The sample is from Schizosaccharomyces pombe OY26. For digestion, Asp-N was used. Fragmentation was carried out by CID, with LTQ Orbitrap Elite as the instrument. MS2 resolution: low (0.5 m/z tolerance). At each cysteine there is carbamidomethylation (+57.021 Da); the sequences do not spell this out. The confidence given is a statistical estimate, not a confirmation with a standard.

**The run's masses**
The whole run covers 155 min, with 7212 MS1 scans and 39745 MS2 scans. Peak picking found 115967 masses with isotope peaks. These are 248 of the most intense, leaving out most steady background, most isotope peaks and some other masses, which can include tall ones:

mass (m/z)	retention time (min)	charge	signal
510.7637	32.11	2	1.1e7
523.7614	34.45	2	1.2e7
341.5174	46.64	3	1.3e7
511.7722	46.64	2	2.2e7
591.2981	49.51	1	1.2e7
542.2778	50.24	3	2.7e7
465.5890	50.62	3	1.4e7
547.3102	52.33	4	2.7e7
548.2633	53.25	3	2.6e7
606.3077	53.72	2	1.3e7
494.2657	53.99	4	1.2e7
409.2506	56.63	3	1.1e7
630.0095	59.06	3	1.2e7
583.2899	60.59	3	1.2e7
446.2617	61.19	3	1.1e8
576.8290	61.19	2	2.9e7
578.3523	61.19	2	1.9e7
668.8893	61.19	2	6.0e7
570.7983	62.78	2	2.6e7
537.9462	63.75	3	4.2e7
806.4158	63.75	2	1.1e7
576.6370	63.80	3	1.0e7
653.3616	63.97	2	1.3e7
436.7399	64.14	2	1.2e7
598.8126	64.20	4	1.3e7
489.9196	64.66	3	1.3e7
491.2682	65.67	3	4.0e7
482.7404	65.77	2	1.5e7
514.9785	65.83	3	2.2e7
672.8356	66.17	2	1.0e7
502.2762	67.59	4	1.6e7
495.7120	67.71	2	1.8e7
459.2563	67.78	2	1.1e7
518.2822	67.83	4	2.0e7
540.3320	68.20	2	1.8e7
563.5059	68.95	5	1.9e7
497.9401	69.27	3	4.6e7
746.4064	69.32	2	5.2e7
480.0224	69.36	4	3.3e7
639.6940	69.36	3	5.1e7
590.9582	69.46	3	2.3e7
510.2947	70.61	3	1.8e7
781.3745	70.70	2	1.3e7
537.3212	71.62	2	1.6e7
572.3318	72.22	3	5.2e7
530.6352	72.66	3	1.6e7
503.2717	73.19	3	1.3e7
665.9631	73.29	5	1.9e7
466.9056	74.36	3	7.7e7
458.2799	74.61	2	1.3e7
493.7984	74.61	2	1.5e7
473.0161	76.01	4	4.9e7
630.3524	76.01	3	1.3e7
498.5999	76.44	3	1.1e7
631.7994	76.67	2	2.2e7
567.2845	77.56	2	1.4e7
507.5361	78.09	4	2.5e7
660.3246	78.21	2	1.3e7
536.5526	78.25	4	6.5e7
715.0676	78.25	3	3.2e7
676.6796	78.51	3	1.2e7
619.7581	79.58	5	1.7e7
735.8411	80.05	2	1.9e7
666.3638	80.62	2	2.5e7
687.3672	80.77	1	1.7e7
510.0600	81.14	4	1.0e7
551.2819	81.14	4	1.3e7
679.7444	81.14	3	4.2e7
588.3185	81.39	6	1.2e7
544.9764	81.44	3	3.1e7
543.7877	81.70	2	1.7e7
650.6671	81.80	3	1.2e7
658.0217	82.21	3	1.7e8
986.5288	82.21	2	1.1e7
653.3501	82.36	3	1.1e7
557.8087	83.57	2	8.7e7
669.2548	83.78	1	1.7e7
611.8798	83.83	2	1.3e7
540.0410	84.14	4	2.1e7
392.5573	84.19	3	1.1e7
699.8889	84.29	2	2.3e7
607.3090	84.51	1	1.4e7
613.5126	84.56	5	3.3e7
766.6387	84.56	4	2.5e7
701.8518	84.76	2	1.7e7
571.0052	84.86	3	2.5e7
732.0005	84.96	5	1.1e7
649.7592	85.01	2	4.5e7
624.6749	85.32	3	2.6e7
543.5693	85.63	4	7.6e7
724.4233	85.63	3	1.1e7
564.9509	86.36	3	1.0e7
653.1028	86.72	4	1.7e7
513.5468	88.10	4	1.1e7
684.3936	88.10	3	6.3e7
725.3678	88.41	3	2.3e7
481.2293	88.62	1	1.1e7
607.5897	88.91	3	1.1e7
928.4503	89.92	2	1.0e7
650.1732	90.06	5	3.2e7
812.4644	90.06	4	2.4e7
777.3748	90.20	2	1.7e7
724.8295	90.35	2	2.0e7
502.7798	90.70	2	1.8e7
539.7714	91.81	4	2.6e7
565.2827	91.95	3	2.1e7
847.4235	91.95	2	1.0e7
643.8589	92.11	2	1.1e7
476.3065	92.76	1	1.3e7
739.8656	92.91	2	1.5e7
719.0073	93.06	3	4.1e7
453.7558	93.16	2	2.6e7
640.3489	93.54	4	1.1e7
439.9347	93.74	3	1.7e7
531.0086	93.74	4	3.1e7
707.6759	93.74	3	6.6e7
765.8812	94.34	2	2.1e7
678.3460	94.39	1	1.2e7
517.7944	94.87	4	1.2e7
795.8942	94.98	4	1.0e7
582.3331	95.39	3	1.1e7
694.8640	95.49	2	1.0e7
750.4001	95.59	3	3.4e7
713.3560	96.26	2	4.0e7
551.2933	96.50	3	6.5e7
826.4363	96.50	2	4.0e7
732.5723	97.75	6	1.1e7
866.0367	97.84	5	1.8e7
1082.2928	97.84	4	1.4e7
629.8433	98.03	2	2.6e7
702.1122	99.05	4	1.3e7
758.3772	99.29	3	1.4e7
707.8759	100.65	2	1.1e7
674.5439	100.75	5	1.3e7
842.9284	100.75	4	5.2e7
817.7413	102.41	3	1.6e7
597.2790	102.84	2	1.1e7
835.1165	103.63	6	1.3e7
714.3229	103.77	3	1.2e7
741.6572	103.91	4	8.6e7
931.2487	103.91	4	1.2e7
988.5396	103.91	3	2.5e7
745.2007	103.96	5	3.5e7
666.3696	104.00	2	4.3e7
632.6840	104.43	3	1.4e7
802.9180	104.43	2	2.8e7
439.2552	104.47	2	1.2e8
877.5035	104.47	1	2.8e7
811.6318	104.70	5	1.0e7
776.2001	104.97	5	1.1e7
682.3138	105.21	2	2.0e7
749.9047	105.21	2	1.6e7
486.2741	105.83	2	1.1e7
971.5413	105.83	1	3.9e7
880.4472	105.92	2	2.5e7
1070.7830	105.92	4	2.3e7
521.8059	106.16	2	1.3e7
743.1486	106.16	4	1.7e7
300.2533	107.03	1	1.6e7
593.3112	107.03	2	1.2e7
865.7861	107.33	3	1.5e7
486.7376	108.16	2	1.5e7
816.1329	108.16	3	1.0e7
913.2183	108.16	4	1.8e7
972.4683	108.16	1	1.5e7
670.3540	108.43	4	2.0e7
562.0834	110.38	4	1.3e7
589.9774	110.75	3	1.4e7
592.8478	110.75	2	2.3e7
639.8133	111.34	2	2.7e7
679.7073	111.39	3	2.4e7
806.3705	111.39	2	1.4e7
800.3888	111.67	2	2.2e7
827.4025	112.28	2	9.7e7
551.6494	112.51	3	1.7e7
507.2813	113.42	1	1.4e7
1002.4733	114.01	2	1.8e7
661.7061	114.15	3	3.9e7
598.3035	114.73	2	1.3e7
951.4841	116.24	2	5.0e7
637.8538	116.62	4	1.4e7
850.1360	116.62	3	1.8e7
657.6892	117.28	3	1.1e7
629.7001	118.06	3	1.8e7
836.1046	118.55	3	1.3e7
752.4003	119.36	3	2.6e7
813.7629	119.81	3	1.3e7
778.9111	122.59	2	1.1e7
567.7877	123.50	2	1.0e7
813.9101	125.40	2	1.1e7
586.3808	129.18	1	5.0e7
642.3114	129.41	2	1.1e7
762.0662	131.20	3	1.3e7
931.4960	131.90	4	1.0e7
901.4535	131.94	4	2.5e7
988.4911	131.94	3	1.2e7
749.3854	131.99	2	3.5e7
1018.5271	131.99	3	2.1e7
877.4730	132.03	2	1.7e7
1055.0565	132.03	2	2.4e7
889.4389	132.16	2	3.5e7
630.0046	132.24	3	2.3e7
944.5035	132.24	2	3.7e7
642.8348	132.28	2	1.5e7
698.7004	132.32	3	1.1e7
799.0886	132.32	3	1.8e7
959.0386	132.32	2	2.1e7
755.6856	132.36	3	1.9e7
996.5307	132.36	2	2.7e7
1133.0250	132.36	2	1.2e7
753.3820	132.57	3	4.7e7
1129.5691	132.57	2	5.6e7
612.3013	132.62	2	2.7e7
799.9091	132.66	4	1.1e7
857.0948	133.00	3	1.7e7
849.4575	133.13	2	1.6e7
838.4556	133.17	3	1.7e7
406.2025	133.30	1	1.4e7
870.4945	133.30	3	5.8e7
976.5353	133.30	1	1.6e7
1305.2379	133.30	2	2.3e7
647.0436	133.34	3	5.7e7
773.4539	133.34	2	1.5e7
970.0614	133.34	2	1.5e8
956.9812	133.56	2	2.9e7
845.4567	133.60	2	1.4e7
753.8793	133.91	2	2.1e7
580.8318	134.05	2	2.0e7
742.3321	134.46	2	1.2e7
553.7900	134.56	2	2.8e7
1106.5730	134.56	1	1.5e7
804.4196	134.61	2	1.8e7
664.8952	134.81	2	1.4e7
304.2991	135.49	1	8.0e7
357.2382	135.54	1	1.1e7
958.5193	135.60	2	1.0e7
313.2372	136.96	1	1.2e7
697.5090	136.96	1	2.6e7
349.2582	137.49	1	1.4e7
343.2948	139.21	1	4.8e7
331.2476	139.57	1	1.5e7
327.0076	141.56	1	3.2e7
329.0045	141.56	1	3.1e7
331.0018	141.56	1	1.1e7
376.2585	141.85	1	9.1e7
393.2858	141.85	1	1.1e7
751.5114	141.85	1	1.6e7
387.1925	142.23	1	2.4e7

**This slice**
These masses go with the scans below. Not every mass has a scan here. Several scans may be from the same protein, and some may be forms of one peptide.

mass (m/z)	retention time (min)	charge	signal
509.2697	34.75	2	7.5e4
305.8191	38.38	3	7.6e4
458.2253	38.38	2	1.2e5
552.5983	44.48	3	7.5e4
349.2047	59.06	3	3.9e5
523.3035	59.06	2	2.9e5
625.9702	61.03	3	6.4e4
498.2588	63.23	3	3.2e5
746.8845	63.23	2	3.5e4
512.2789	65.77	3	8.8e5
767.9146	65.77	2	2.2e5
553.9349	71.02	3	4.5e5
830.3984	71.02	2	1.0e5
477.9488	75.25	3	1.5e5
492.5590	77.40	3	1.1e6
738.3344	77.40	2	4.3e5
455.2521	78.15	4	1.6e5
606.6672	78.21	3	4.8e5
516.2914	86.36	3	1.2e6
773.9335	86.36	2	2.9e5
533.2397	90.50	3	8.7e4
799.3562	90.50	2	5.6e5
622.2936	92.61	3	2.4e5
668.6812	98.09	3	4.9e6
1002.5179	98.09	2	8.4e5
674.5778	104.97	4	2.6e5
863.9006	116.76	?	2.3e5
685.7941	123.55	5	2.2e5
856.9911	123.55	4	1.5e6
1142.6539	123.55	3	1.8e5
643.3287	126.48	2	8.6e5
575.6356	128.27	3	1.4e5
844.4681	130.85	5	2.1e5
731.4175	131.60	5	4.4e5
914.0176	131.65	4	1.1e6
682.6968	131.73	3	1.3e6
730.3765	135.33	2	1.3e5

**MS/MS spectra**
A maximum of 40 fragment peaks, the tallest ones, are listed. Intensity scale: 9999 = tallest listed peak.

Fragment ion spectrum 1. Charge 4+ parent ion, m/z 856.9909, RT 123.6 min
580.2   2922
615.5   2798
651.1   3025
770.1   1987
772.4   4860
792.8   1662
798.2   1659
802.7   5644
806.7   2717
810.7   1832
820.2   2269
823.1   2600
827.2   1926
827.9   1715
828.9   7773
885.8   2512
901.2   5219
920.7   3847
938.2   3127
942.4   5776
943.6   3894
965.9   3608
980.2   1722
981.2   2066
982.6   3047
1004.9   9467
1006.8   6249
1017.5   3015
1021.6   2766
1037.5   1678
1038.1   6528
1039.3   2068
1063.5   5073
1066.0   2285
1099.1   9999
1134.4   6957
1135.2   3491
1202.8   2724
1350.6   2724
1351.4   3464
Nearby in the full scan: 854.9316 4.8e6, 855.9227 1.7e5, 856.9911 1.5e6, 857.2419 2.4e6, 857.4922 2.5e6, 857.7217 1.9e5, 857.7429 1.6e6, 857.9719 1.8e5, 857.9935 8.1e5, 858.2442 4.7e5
What each peak is:
580.2 → b(6)-H2O+ or b(11)++
615.5 → b(12)++
651.1 → b(13)++
828.9 → b(16)++ or y(15)++
885.8 → y(16)++
920.7 → b(18)++
942.4 → y(17)++
943.6 → y(8)+
981.2 → y(27)+++
1004.9 → y(28)+++
1006.8 → y(18)++
1021.6 → b(10)+
1063.5 → y(19)++
1099.1 → y(20)++
1134.4 → y(21)++
1202.8 → y(22)++
1350.6 → y(25)++
Proposed peptides:
* DAQVALKPVVHAALEILALEELTGRKEPTVIT | fairly confident, 90%

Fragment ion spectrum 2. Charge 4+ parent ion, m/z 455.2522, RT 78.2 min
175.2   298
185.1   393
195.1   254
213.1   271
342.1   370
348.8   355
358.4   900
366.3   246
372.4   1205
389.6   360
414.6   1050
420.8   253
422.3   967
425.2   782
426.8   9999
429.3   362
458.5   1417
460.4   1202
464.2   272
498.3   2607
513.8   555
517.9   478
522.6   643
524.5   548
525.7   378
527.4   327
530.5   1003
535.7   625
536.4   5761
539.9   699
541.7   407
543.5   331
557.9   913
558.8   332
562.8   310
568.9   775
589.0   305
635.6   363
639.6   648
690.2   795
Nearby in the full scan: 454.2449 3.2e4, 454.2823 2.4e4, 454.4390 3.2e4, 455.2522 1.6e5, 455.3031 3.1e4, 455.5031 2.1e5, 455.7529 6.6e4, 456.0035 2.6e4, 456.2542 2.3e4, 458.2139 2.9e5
What each peak is:
175.2 → y(1)+
185.1 → a(2)+
213.1 → b(2)+
358.4 → y(6)++
372.4 → y(10)+++
414.6 → y(7)++
422.3 → b(4)-H2O+
426.8 → y(11)+++
458.5 → y(8)++
460.4 → y(12)+++
498.3 → y(13)+++
527.4 → y(4)-H2O+
536.4 → y(14)+++
557.9 → y(10)++
Proposed peptides:
* DPNLTYAKSLVARVDR | confident, 99%

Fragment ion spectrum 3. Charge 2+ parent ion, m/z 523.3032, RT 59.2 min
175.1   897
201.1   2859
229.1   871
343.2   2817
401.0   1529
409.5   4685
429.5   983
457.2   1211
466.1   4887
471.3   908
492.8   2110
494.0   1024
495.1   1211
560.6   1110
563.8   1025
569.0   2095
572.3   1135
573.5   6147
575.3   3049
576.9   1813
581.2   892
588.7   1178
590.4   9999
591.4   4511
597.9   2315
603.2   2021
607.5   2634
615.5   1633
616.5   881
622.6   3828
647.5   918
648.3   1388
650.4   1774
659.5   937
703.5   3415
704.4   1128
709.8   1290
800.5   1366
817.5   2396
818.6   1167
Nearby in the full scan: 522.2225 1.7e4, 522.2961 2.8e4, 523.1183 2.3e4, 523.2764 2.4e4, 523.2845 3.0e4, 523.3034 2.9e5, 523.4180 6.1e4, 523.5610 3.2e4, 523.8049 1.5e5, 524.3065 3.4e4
What each peak is:
175.1 → y(1)+
201.1 → a(2)+
229.1 → b(2)+
343.2 → b(3)+
409.5 → y(7)++
466.1 → y(8)++
590.4 → y(5)+
591.4 → y(5)+ 13C
703.5 → y(6)+
704.4 → y(6)+ 13C
800.5 → y(7)-NH3+
817.5 → y(7)+
818.6 → y(7)+ 13C
Proposed peptides:
* DLNLSSIKR | confident, 99%

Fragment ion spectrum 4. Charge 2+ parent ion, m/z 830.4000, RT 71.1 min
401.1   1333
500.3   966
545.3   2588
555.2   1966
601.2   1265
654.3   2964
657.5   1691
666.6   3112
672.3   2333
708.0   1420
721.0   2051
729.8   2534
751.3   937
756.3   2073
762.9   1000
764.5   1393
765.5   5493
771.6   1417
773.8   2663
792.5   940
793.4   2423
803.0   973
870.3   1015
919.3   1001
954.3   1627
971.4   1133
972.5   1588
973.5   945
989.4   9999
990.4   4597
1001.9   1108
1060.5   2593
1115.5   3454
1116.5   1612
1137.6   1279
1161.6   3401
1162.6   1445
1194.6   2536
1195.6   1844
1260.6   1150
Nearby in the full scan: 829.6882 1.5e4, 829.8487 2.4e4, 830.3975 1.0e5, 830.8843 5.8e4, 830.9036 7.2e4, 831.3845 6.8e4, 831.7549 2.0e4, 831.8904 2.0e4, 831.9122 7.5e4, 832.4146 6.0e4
What each peak is:
545.3 → y(6)+
657.5 → b(13)++ or y(13)-H2O++
666.6 → y(13)++
919.3 → y(9)+
972.5 → y(10)-H2O+
973.5 → y(10)-H2O+ 13C
1115.5 → b(11)+
1116.5 → b(11)+ 13C
1137.6 → y(11)+
1194.6 → y(12)+
1195.6 → y(12)+ 13C
Proposed peptides:
* DGGVHGFARSMPTSGAI | confident, 99%

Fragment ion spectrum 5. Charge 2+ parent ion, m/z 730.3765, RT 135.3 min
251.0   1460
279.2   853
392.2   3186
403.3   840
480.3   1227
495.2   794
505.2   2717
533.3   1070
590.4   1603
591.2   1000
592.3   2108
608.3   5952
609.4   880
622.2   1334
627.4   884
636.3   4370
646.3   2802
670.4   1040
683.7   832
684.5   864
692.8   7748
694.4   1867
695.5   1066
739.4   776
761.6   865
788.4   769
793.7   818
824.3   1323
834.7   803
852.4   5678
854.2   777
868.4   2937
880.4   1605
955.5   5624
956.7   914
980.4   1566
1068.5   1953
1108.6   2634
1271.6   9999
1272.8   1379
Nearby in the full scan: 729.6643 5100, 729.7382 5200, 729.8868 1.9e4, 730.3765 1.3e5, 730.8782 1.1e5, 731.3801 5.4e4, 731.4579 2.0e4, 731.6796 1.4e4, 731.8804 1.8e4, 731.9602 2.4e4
What each peak is:
251.0 → a(2)+
279.2 → b(2)+
392.2 → b(3)+
480.3 → y(4)+
505.2 → b(4)+
592.3 → b(5)+
608.3 → y(5)+
609.4 → y(5)+ 13C
739.4 → b(6)+
852.4 → b(7)+
868.4 → y(7)+
955.5 → y(8)+
980.4 → b(8)+
1068.5 → y(9)+
1108.6 → b(9)+
1271.6 → b(10)+
1272.8 → b(10)+ 13C
Proposed peptides:
* DYILSFIQQYLG | confident, 99%

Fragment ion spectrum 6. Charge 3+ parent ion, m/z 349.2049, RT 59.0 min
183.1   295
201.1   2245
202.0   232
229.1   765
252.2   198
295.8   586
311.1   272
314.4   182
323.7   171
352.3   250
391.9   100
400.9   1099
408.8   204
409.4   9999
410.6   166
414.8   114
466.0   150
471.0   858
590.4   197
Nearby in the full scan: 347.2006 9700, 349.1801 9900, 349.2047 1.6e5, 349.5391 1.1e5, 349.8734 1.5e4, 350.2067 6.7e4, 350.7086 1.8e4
The same neutral mass as scan 3, in a different charge state and at about the same time. Recurring here: that scan's b(2)+, y(5)+ and y(7)++.
What each peak is:
201.1 → a(2)+
229.1 → b(2)+
295.8 → y(5)++
311.1 → y(8)+++
352.3 → y(6)++
409.4 → y(7)++
590.4 → y(5)+
Proposed peptides:
* DLNLSSIKR | confident, 99%

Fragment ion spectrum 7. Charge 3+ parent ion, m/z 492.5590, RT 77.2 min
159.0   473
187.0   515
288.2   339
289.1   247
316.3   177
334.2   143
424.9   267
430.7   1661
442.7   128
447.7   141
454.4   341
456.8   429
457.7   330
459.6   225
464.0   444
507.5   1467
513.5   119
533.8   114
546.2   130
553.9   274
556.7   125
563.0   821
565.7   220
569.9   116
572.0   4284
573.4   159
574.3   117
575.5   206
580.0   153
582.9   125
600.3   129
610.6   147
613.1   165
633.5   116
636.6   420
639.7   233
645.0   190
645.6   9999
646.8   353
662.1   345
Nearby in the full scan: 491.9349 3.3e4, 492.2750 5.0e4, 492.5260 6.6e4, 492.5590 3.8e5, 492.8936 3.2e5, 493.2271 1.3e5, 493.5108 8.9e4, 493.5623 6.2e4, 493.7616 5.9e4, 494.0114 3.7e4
What each peak is:
187.0 → b(2)+
430.7 → y(10)+++
456.8 → y(7)++
507.5 → y(8)++
563.0 → y(9)-H2O++
572.0 → y(9)++
645.6 → y(10)++
Proposed peptides:
* DAFETGSWKFKC | fairly confident, 90%

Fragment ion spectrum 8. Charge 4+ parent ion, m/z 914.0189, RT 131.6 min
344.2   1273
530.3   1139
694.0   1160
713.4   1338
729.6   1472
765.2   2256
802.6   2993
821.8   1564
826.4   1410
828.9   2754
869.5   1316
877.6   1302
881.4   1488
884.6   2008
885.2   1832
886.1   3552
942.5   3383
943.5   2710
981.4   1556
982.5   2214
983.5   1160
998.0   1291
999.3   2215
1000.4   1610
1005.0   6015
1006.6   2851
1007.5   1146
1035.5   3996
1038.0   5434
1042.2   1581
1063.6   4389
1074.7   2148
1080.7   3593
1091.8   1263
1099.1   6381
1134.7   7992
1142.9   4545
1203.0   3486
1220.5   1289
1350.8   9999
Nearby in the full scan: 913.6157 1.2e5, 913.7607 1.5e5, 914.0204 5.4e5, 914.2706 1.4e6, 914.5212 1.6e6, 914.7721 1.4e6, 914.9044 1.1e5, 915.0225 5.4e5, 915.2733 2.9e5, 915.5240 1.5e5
Relative to scan 1, this peptide measures about 228.11 Da heavier. The peaks in common include scan 1's y(18)++, y(19)++, y(20)++, y(22)++ and y(28)+++. Shifted by that mass, divided by the ion's charge: that scan's b(12)++ to 729.6 (b(14)++ here), b(13)++ to 765.2 (b(15)++ here).
What each peak is:
344.2 → b(3)+
530.3 → y(5)+
694.0 → b(13)++
713.4 → b(7)+
729.6 → b(14)++
765.2 → b(15)++
821.8 → b(16)++
826.4 → b(8)+
828.9 → y(15)++
886.1 → b(17)++
982.5 → y(9)-H2O+
983.5 → y(9)-H2O+ 13C
999.3 → b(19)++ or b(28)+++
1005.0 → y(28)+++
1006.6 → y(18)++
1038.0 → y(29)+++
1042.2 → b(29)+++
1063.6 → y(19)++
1080.7 → y(30)+++
1099.1 → y(20)++
1203.0 → y(22)++
1220.5 → b(23)++
Proposed peptides:
* DLDAQVALKPVVHAALEILALEELTGRKEPTVIT | confident, 99%

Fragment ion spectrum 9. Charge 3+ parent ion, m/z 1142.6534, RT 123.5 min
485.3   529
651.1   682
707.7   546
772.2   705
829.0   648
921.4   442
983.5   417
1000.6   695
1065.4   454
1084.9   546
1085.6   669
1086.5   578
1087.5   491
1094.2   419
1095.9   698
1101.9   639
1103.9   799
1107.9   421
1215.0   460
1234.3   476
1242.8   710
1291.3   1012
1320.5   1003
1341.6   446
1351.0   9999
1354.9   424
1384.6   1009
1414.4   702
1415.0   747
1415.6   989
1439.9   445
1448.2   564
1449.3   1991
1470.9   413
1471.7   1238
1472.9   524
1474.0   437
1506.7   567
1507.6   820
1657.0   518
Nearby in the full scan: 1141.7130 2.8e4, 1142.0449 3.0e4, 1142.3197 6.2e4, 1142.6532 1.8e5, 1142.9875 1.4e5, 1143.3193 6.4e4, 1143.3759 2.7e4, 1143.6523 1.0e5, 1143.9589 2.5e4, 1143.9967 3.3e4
What each peak is:
485.3 → b(5)+
651.1 → b(13)++
707.7 → b(14)++
772.2 → b(15)++
983.5 → y(9)-NH3+
1000.6 → y(9)+
1414.4 → y(26)++
1448.2 → b(27)++
1470.9 → y(27)++
1506.7 → y(28)++
1657.0 → y(15)+
Proposed peptides:
* DAQVALKPVVHAALEILALEELTGRKEPTVIT selected as M+1 | fairly confident, 90%

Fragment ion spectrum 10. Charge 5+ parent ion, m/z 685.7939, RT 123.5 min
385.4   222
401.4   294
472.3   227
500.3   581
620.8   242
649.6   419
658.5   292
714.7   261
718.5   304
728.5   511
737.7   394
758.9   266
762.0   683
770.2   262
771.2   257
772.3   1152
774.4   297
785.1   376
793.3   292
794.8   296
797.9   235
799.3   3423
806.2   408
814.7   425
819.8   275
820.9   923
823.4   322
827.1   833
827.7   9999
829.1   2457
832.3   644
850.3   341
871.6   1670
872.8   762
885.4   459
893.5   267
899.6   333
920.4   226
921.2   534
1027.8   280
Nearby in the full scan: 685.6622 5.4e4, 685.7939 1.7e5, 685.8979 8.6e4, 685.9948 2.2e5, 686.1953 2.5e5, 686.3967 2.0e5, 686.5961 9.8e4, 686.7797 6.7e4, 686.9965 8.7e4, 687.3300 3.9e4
What each peak is:
772.3 → b(15)++
823.4 → b(8)+
Proposed peptides:
* DAQVALKPVVHAALEILALEELTGRKEPTVIT | tentative, 60%

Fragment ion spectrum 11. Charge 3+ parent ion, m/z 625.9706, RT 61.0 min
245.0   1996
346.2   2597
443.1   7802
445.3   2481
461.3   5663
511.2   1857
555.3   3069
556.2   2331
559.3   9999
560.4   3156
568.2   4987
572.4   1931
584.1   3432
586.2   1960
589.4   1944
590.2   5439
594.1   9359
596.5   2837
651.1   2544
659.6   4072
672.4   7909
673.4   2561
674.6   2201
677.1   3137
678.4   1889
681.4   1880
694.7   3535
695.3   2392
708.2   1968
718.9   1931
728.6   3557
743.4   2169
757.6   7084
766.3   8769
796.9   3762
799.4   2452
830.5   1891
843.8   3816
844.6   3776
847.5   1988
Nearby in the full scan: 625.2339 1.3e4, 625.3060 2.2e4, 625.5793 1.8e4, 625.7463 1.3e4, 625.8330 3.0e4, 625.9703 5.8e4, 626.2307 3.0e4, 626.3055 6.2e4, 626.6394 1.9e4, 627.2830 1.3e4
What each peak is:
346.2 → y(3)+
445.3 → y(4)+
559.3 → y(5)+
560.4 → y(5)+ 13C
659.6 → b(13)++
672.4 → y(6)+
673.4 → y(6)+ 13C
743.4 → y(7)+
766.3 → b(15)++
799.4 → b(8)+
830.5 → y(8)+
843.8 → b(16)++
Proposed peptides:
* DGKANEIASCSALNVRGN | confident, 99%

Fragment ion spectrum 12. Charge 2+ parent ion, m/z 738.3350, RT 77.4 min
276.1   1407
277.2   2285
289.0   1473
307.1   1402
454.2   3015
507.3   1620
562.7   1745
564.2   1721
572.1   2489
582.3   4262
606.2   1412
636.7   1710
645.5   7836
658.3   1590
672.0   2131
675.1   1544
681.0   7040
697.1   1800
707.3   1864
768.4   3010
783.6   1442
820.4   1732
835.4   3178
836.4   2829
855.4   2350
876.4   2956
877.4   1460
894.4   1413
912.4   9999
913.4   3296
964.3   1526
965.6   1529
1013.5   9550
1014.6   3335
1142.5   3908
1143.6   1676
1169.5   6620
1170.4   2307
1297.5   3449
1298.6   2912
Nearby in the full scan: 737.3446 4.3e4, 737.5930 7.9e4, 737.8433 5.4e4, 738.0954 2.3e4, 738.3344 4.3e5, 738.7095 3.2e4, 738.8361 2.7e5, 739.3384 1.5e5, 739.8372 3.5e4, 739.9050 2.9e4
What each peak is:
289.0 → y(2)-H2O+
307.1 → y(2)+
454.2 → y(3)+
507.3 → y(8)++
562.7 → y(9)-H2O++
564.2 → b(5)+
582.3 → y(4)+
645.5 → y(10)++
672.0 → y(11)-H2O++
681.0 → y(11)++
768.4 → y(5)+
855.4 → y(6)+
876.4 → b(8)-H2O+
877.4 → b(8)-H2O+ 13C
894.4 → b(8)+ or y(7)-H2O+
912.4 → y(7)+
913.4 → y(7)+ 13C
1013.5 → y(8)+
1014.6 → y(8)+ 13C
1142.5 → y(9)+
1143.6 → y(9)+ 13C
1169.5 → b(10)+
1170.4 → b(10)+ 13C
1297.5 → b(11)+
1298.6 → b(11)+ 13C
Proposed peptides:
* DAFETGSWKFKC | confident, 99%

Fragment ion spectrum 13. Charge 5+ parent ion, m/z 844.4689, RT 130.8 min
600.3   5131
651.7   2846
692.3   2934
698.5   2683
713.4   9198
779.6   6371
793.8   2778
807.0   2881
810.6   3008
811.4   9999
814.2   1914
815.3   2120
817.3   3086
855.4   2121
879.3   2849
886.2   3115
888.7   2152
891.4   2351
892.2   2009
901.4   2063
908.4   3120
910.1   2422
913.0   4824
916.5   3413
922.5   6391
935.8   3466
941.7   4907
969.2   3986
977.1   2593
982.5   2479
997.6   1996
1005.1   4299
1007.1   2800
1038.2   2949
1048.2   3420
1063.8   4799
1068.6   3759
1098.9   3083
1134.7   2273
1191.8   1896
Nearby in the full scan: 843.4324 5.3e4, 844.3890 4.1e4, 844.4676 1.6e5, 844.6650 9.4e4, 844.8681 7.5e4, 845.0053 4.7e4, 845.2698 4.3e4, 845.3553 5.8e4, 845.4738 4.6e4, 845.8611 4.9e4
What each peak is:
698.5 → b(20)+++
891.4 → b(8)-NH3+
908.4 → b(8)+
982.5 → y(9)-H2O+
1098.9 → y(20)++
Proposed peptides:
* DSSKFDLDAQVALKPVVHAALEILALEELTGRKEPTVIT selected as M+1 | tentative, 60%

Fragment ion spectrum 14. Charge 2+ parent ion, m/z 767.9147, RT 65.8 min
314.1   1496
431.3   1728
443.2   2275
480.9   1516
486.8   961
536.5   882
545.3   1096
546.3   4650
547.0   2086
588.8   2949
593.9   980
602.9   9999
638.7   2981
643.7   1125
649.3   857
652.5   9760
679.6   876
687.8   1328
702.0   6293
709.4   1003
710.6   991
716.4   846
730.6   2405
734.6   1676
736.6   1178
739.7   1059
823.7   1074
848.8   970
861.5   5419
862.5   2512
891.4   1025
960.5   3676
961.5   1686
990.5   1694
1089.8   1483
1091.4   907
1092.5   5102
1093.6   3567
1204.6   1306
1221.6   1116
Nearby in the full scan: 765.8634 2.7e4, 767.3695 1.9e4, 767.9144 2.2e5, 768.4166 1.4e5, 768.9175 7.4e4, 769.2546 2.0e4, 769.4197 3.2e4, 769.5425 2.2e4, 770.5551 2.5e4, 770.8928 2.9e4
What each peak is:
314.1 → b(3)+
443.2 → b(4)+
546.3 → b(11)++
547.0 → y(12)++
602.9 → b(12)++
652.5 → b(13)++ or y(7)+
702.0 → b(14)++
709.4 → y(8)+
891.4 → y(10)-NH3+
1091.4 → b(11)+
1092.5 → y(12)+
1093.6 → y(12)+ 13C
1204.6 → b(12)+
1221.6 → y(13)+
Proposed peptides:
* DVVEPSAKGAHLVVGG | confident, 99%

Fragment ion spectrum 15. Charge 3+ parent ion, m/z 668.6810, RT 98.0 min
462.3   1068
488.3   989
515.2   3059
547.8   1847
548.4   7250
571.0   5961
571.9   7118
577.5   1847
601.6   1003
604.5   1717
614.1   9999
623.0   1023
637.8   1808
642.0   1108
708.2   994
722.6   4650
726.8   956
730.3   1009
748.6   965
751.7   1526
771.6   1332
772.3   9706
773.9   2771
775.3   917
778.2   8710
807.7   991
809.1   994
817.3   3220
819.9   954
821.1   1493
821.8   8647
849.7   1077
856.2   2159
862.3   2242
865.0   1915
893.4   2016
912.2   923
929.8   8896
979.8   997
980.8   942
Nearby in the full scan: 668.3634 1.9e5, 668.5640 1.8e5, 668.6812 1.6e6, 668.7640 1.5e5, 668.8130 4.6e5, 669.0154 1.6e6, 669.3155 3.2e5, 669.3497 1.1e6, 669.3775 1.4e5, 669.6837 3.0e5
What each peak is:
462.3 → y(5)+
515.2 → b(10)++ or b(15)+++
548.4 → b(16)+++
571.9 → b(11)++
708.2 → y(7)+
722.6 → b(14)++
730.3 → b(7)+
772.3 → b(15)++
821.8 → b(16)++
862.3 → y(9)+
865.0 → b(17)++
929.8 → b(18)++
Proposed peptides:
* DDKSKVGEAVLPGFVVSEAG | fairly confident, 90%

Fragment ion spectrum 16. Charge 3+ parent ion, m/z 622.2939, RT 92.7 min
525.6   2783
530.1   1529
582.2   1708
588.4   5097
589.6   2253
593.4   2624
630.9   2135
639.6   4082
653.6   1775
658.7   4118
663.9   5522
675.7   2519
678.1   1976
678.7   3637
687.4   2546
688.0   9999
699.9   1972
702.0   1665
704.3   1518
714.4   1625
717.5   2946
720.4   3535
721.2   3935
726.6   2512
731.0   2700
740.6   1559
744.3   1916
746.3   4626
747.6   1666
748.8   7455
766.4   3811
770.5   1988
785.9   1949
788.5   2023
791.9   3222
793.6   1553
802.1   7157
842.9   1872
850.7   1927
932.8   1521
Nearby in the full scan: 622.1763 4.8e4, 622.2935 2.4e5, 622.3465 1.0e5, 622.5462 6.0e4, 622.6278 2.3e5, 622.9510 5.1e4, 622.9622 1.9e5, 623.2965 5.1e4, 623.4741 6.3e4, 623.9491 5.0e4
What each peak is:
525.6 → y(8)++
588.4 → y(4)+
589.6 → y(4)+ 13C
639.6 → b(10)++
720.4 → y(11)++
721.2 → b(11)++
802.1 → y(12)++
Proposed peptides:
* DFYNIYGRTFYSRY | leaning, 80%

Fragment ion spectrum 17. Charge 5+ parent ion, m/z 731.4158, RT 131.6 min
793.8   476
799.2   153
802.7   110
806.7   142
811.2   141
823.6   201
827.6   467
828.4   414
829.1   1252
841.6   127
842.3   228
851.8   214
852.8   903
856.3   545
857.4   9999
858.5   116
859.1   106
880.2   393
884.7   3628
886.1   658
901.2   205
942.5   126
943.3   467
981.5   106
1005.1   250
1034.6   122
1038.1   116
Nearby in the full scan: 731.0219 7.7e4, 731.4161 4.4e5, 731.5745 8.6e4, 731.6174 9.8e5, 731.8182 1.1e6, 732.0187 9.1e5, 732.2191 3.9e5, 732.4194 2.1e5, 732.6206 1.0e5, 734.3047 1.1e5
What each peak is:
829.1 → y(15)++
Proposed peptides:
* DLDAQVALKPVVHAALEILALEELTGRKEPTVIT | fairly confident, 90%

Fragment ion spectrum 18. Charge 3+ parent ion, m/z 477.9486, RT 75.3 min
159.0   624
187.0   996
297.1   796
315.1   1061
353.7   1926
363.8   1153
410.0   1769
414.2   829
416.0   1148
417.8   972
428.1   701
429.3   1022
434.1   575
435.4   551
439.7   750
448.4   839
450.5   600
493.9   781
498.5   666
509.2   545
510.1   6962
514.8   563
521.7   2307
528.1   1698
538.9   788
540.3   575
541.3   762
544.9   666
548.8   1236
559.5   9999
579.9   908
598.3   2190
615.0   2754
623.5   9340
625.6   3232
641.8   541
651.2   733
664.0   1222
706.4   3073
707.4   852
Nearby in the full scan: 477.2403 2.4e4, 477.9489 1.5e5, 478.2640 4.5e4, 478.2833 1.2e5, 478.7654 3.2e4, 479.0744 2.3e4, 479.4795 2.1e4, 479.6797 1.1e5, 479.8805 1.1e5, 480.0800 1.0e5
What each peak is:
159.0 → a(2)+
187.0 → b(2)+
297.1 → b(3)-H2O+
315.1 → b(3)+
353.7 → y(7)++
363.8 → b(7)++
414.2 → b(4)+
416.0 → y(12)+++
417.8 → y(8)++
510.1 → y(10)++ or y(5)+
559.5 → y(11)++
579.9 → b(11)++
598.3 → b(6)+
623.5 → y(12)++
641.8 → b(13)-H2O++
706.4 → y(7)+
707.4 → y(7)+ 13C
Proposed peptides:
* DAQVALKPVVHAAL | confident, 99%

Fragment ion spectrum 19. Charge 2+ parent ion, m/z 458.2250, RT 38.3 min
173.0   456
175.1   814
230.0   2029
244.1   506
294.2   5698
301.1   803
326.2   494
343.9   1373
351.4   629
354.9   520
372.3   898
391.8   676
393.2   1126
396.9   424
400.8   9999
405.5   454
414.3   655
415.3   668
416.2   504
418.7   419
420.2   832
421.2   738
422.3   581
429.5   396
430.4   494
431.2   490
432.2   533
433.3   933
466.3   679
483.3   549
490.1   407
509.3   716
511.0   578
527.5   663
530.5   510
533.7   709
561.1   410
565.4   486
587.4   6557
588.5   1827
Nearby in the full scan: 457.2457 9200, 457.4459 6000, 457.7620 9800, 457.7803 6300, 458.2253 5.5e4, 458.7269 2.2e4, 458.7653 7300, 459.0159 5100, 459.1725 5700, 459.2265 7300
Relative to scan 4, this peptide measures about 744.35 Da lighter. Shifted by that mass, divided by the ion's charge: scan 4's y(9)+ to 175.1 (y(1)+ here), y(11)+ to 393.2 (y(3)+ here), y(13)++ to 294.2 (y(5)++ here).
What each peak is:
173.0 → b(2)+
175.1 → y(1)+
230.0 → b(3)+
294.2 → y(5)++
301.1 → a(4)+
343.9 → y(6)++
372.3 → y(7)++
393.2 → y(3)+
400.8 → y(8)++
433.3 → y(4)-NH3+
466.3 → b(5)+
587.4 → y(5)+
588.5 → y(5)+ 13C
Proposed peptides:
* DGGVHGFAR | confident, 99%

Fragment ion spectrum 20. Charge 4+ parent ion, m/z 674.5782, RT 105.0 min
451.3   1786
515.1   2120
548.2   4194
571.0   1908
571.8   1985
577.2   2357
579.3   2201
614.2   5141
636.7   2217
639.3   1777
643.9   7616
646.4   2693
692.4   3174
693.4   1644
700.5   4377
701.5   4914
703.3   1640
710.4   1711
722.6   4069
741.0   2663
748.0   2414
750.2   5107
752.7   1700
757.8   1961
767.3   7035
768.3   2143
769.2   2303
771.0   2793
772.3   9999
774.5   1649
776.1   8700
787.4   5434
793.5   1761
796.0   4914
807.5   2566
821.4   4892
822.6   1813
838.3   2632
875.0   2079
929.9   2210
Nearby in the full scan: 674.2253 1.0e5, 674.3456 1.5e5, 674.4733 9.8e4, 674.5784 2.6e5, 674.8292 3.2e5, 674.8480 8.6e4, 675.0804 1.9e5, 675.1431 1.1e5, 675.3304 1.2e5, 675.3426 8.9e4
Relative to scan 15, this peptide measures about 691.26 Da heavier. Shared peaks include scan 15's b(11)++, b(14)++, b(15)++, b(16)++, b(16)+++ and b(18)++.
What each peak is:
548.2 → b(16)+++
571.8 → b(11)++
643.9 → b(19)+++
700.5 → y(12)++
710.4 → y(5)+
722.6 → b(14)++
767.3 → y(6)+
768.3 → y(6)+ 13C
772.3 → b(15)++
821.4 → b(16)++
838.3 → y(7)+
929.9 → b(18)++
Proposed peptides:
* DDKSKVGEAVLPGFVVSEAGDFEYH | confident, 99%

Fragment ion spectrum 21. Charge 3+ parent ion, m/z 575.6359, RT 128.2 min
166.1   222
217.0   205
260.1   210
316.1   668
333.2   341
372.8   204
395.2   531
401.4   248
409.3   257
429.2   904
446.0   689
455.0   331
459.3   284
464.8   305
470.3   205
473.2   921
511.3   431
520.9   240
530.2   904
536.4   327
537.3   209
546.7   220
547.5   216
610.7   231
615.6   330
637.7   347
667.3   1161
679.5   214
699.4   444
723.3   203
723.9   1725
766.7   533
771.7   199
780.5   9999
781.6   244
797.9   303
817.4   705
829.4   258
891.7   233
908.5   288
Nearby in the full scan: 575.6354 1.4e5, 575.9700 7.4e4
What each peak is:
166.1 → y(1)+
409.3 → b(7)++
455.0 → y(7)++
473.2 → b(8)++
530.2 → b(9)++
536.4 → y(4)+
667.3 → y(5)+
723.9 → b(12)++
780.5 → b(13)++ or y(6)+
817.4 → b(7)+
908.5 → y(7)+
Proposed peptides:
* DPVKDYVQLMKEIF | fairly confident, 90%

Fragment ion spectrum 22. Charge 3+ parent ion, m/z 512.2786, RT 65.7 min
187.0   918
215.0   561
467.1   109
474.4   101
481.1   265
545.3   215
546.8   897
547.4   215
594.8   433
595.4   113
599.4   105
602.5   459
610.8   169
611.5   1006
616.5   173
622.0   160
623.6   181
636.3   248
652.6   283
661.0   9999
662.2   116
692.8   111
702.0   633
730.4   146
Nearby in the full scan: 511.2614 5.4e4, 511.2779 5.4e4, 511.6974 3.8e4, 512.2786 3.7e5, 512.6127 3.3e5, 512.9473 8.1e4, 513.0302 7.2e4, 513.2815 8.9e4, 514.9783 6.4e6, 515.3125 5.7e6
What each peak is:
187.0 → a(2)+
215.0 → b(2)+
602.5 → y(13)-H2O++
611.5 → y(13)++
661.0 → y(14)++
Proposed peptides:
* DVVEPSAKGAHLVVGG | fairly confident, 90%

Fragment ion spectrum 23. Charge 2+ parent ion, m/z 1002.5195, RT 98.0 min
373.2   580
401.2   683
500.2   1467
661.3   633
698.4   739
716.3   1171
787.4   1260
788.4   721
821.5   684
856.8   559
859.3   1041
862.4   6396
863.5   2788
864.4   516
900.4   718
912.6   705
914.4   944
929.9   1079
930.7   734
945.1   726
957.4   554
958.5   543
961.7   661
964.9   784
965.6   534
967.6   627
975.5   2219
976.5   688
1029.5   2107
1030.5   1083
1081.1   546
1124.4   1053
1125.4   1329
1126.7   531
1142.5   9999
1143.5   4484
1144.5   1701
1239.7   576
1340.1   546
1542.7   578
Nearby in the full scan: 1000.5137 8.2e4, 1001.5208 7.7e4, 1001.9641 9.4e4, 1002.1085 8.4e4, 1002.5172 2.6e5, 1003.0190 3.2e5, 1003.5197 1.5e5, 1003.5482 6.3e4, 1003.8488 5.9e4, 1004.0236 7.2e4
Same neutral mass as scan 15, at another charge and at about the same time. Shared peaks include scan 15's b(16)++, b(18)++ and y(9)+.
What each peak is:
821.5 → b(16)++
859.3 → b(8)+
862.4 → y(9)+
863.5 → y(9)+ 13C
929.9 → b(18)++
945.1 → y(19)++
957.4 → y(10)-H2O+
964.9 → b(19)++
975.5 → y(10)+
976.5 → y(10)+ 13C
1029.5 → b(10)+
1030.5 → b(10)+ 13C
1124.4 → b(11)-H2O+
1125.4 → b(11)-NH3+
1142.5 → b(11)+
1143.5 → b(11)+ 13C
1239.7 → b(12)+
1542.7 → b(15)+
Proposed peptides:
* DDKSKVGEAVLPGFVVSEAG | confident, 99%

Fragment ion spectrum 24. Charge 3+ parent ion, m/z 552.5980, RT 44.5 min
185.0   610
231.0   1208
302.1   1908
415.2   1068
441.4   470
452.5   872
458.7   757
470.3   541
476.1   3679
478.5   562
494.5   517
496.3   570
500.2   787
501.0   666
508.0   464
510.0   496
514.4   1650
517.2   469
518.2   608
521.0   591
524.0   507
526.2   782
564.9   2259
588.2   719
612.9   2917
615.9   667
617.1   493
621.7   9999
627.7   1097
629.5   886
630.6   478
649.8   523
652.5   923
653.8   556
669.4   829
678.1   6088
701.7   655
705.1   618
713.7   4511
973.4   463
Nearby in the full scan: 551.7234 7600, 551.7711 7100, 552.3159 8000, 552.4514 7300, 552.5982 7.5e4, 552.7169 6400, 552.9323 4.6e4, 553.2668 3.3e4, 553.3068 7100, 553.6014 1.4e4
What each peak is:
231.0 → b(2)+
302.1 → b(3)+
415.2 → b(4)+
452.5 → y(11)+++
476.1 → y(12)+++
514.4 → y(13)+++
564.9 → y(9)++
621.7 → y(10)++
678.1 → y(11)++
713.7 → y(12)++
973.4 → b(8)+
Proposed peptides:
* DDALIERCNKEGVH | confident, 99%

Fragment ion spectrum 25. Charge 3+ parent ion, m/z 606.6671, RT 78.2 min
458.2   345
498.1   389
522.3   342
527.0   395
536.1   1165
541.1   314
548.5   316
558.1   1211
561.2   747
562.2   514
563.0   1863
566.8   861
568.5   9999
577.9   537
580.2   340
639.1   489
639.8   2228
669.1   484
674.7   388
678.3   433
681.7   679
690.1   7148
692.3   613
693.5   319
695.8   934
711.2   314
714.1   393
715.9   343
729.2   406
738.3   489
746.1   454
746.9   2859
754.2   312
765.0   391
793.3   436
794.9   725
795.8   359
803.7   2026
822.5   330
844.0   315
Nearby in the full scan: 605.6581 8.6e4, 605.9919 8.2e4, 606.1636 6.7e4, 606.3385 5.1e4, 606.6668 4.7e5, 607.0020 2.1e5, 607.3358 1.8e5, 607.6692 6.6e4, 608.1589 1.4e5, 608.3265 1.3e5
What each peak is:
536.1 → y(14)+++
541.1 → b(5)+
558.1 → y(10)++
568.5 → y(15)+++
639.8 → y(11)++
690.1 → y(12)++
746.9 → y(13)++
803.7 → y(14)++
Proposed peptides:
* DPNLTYAKSLVARVDR | confident, 99%

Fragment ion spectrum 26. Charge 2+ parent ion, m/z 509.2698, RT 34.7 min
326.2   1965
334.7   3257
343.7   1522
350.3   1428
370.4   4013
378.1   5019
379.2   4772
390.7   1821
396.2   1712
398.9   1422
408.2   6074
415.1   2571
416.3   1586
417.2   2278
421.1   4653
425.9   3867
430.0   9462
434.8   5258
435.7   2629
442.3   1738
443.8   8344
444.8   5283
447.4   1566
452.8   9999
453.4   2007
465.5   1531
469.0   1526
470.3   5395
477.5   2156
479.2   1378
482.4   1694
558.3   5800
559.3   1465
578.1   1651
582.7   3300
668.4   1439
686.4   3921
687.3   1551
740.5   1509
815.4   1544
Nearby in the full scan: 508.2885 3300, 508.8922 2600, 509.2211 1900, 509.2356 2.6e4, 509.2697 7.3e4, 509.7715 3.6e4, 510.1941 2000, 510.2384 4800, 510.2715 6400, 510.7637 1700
What each peak is:
442.3 → y(4)-H2O+
558.3 → b(5)+
559.3 → b(5)+ 13C
668.4 → b(6)-H2O+
686.4 → b(6)+
687.3 → b(6)+ 13C
815.4 → b(7)+
Proposed peptides:
* (+42.01)-SGSRKQEAI | confident, 99%

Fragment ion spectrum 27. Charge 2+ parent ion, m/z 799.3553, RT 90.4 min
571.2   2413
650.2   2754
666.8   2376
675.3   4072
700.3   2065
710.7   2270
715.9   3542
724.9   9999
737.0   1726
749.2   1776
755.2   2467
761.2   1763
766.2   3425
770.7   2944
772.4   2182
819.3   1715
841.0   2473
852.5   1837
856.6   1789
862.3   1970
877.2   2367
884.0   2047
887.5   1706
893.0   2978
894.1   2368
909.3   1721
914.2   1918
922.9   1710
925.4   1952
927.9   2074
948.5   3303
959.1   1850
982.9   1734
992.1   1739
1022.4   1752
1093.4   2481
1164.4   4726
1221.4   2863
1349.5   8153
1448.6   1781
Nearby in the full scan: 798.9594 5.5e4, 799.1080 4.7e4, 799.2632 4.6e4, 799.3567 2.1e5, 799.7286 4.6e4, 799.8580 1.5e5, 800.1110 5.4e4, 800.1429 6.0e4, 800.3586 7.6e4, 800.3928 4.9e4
What each peak is:
650.2 → b(5)+
675.3 → b(12)++
724.9 → b(13)++
761.2 → b(6)-H2O+
819.3 → y(8)+
948.5 → y(9)+
1022.4 → b(8)+
1093.4 → b(9)+
1164.4 → b(10)+
1221.4 → b(11)+
1349.5 → b(12)+
1448.6 → b(13)+
Proposed peptides:
* DYEELENEAAGKVM | confident, 99%

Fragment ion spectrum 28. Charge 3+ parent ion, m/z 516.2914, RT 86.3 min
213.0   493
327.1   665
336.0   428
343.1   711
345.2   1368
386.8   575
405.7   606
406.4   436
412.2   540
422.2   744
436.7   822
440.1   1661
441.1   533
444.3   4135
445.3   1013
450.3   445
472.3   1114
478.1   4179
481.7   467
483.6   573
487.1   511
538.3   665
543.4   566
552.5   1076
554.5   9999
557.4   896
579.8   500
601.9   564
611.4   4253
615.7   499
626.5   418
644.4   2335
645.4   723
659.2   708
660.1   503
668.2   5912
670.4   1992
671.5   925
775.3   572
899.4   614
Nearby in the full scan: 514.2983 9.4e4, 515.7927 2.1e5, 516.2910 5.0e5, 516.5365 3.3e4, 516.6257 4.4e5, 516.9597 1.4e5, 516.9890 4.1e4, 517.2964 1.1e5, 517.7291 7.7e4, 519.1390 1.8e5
Against scan 25, the neutral mass is about 271.13 Da lighter. Moved by the same mass, divided by the ion's charge: that scan's y(12)++ to 554.5 (y(10)++ here), y(13)++ to 611.4 (y(11)++ here), y(14)++ to 668.2 (y(12)++ here), y(15)+++ to 478.1 (y(13)+++ here).
What each peak is:
213.0 → b(2)+
327.1 → b(3)+
345.2 → y(3)+
386.8 → y(7)++
412.2 → a(4)+
444.3 → y(4)+
445.3 → y(4)+ 13C
478.1 → y(13)+++
543.4 → b(10)-H2O++
552.5 → b(10)++
554.5 → y(10)++
557.4 → y(5)+
611.4 → y(11)++
626.5 → y(6)-H2O+
644.4 → y(6)+
645.4 → y(6)+ 13C
668.2 → y(12)++
775.3 → b(7)+
Proposed peptides:
* DPNLTYAKSLVARV | confident, 99%

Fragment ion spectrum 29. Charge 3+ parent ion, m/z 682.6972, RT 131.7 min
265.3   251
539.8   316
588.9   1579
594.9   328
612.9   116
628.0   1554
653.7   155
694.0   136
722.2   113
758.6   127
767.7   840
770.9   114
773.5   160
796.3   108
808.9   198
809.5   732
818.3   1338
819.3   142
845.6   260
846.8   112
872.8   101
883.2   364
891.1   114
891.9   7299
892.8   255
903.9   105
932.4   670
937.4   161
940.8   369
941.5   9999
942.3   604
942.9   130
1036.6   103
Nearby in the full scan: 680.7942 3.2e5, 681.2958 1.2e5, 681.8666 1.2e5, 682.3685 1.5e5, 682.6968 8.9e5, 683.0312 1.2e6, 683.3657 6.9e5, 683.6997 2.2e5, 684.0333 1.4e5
What each peak is:
265.3 → y(2)+
588.9 → b(15)-H2O+++
594.9 → b(15)+++
767.7 → b(13)++
818.3 → b(14)++
845.6 → b(7)+
891.9 → b(15)++
941.5 → b(16)++
Proposed peptides:
* DLIRSFLSKNPDFTFVF | confident, 99%

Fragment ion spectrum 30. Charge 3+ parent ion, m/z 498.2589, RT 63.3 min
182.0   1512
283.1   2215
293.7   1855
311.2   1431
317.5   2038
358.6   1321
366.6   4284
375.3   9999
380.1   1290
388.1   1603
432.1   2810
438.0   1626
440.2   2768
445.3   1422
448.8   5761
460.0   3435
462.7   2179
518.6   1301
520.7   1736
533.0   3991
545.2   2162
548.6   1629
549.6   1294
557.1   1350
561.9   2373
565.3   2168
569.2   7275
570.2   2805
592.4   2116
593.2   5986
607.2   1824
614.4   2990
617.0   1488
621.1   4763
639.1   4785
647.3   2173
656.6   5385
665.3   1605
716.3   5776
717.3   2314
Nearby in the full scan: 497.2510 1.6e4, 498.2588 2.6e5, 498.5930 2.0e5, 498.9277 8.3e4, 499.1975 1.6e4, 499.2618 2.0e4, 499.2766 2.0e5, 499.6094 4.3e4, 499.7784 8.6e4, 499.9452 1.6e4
What each peak is:
182.0 → y(1)+
358.6 → y(6)++
440.2 → y(7)++
460.0 → y(11)+++
462.7 → b(7)++
557.1 → b(9)++
569.2 → y(5)+
570.2 → y(5)+ 13C
614.4 → b(5)+
621.1 → b(10)++
656.6 → b(11)++
716.3 → y(6)+
717.3 → y(6)+ 13C
Proposed peptides:
* DRKTIYFGMKAY | confident, 99%

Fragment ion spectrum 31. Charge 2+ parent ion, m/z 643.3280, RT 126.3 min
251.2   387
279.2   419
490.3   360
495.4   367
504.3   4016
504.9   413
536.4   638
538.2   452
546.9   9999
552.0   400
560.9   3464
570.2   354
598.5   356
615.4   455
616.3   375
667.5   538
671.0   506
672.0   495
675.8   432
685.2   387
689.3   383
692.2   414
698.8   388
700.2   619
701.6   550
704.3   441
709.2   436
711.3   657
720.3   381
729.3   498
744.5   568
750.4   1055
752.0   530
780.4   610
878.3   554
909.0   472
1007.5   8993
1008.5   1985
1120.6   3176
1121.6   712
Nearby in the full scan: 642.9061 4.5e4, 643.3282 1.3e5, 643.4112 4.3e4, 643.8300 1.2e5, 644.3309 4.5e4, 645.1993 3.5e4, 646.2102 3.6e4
What each peak is:
251.2 → a(2)+
504.3 → y(8)++ or b(8)++
536.4 → y(4)+
560.9 → b(9)++
667.5 → y(5)+
750.4 → b(6)+
780.4 → y(6)+
878.3 → b(7)+
1007.5 → y(8)+ or b(8)+
1120.6 → b(9)+
1121.6 → b(9)+ 13C
Proposed peptides:
* DYVQLMKEIF | confident, 99%

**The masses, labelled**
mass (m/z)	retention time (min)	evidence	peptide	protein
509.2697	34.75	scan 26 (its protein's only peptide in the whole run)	(+42.01)-SGSRKQEAI	ucp10 (rests on one peptide)
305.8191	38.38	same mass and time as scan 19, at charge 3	DGGVHGFAR	SPBC32F12.10
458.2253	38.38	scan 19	DGGVHGFAR	SPBC32F12.10
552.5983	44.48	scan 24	DDALIERCNKEGVH	brr2
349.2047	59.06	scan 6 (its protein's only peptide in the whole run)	DLNLSSIKR	cob (rests on one peptide)
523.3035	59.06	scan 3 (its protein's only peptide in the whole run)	DLNLSSIKR	cob (rests on one peptide)
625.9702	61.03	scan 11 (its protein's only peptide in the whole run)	DGKANEIASCSALNVRGN	SPCC126.08c (rests on one peptide)
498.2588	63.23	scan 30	DRKTIYFGMKAY	SPAC922.04
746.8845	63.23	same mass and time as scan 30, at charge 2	DRKTIYFGMKAY	SPAC922.04
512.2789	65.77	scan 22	DVVEPSAKGAHLVVGG	SPBC32F12.10
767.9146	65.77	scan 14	DVVEPSAKGAHLVVGG	SPBC32F12.10
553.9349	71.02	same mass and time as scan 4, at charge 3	DGGVHGFARSMPTSGAI	SPBC32F12.10
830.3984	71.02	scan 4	DGGVHGFARSMPTSGAI	SPBC32F12.10
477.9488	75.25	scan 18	DAQVALKPVVHAAL	SPBC32F12.10
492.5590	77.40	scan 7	DAFETGSWKFKC	SPAC922.04
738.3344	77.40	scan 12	DAFETGSWKFKC	SPAC922.04
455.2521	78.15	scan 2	DPNLTYAKSLVARVDR	SPBC32F12.10
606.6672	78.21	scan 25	DPNLTYAKSLVARVDR	SPBC32F12.10
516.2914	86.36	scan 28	DPNLTYAKSLVARV	SPBC32F12.10
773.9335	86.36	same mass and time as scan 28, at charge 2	DPNLTYAKSLVARV	SPBC32F12.10
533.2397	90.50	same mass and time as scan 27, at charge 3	DYEELENEAAGKVM	SPBC32F12.10
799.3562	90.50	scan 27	DYEELENEAAGKVM	SPBC32F12.10
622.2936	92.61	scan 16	DFYNIYGRTFYSRY (uncertain)	SPBC32F12.10, if the peptide is right
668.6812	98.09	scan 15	DDKSKVGEAVLPGFVVSEAG	SPBC32F12.10
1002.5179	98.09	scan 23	DDKSKVGEAVLPGFVVSEAG	SPBC32F12.10
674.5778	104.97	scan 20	DDKSKVGEAVLPGFVVSEAGDFEYH	SPBC32F12.10
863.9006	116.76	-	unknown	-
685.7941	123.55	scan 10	DAQVALKPVVHAALEILALEELTGRKEPTVIT (uncertain)	SPBC32F12.10, if the peptide is right
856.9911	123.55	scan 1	DAQVALKPVVHAALEILALEELTGRKEPTVIT	SPBC32F12.10
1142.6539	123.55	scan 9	DAQVALKPVVHAALEILALEELTGRKEPTVIT selected as M+1	SPBC32F12.10
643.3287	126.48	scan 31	DYVQLMKEIF	SPBC32F12.10
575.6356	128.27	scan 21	DPVKDYVQLMKEIF	SPBC32F12.10
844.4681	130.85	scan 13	DSSKFDLDAQVALKPVVHAALEILALEELTGRKEPTVIT selected as M+1 (uncertain)	SPBC32F12.10, if the peptide is right
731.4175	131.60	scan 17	DLDAQVALKPVVHAALEILALEELTGRKEPTVIT	SPBC32F12.10
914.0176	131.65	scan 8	DLDAQVALKPVVHAALEILALEELTGRKEPTVIT	SPBC32F12.10
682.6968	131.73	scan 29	DLIRSFLSKNPDFTFVF	SPBC32F12.10
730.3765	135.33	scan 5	DYILSFIQQYLG	brr2

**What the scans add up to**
- Scans 1, 2, 4, 8, 9, 14, 15, 17, 18, 19, 20, 21, 22, 23, 25, 27, 28, 29 and 31: 14 peptides of Phosphoglucomutase (SPBC32F12.10, O74374). These scans cover residues 42-57, 180-193, 196-212, 253-268, 314-330, 424-437, 445-469 and 521-554 of its 554 residues. Scans 10, 13 and 16 may belong here too.
- Scans 5 and 24: 2 peptides of Pre-mRNA-splicing factor brr2 (brr2, Q9UT24). These scans cover residues 143-154 and 2003-2016 of its 2176 residues.
- Scans 7, 12 and 30: 2 peptides of Uncharacterized protein C922.04 (SPAC922.04, Q9URX2). These scans cover residues 30-41 and 106-117 of its 117 residues.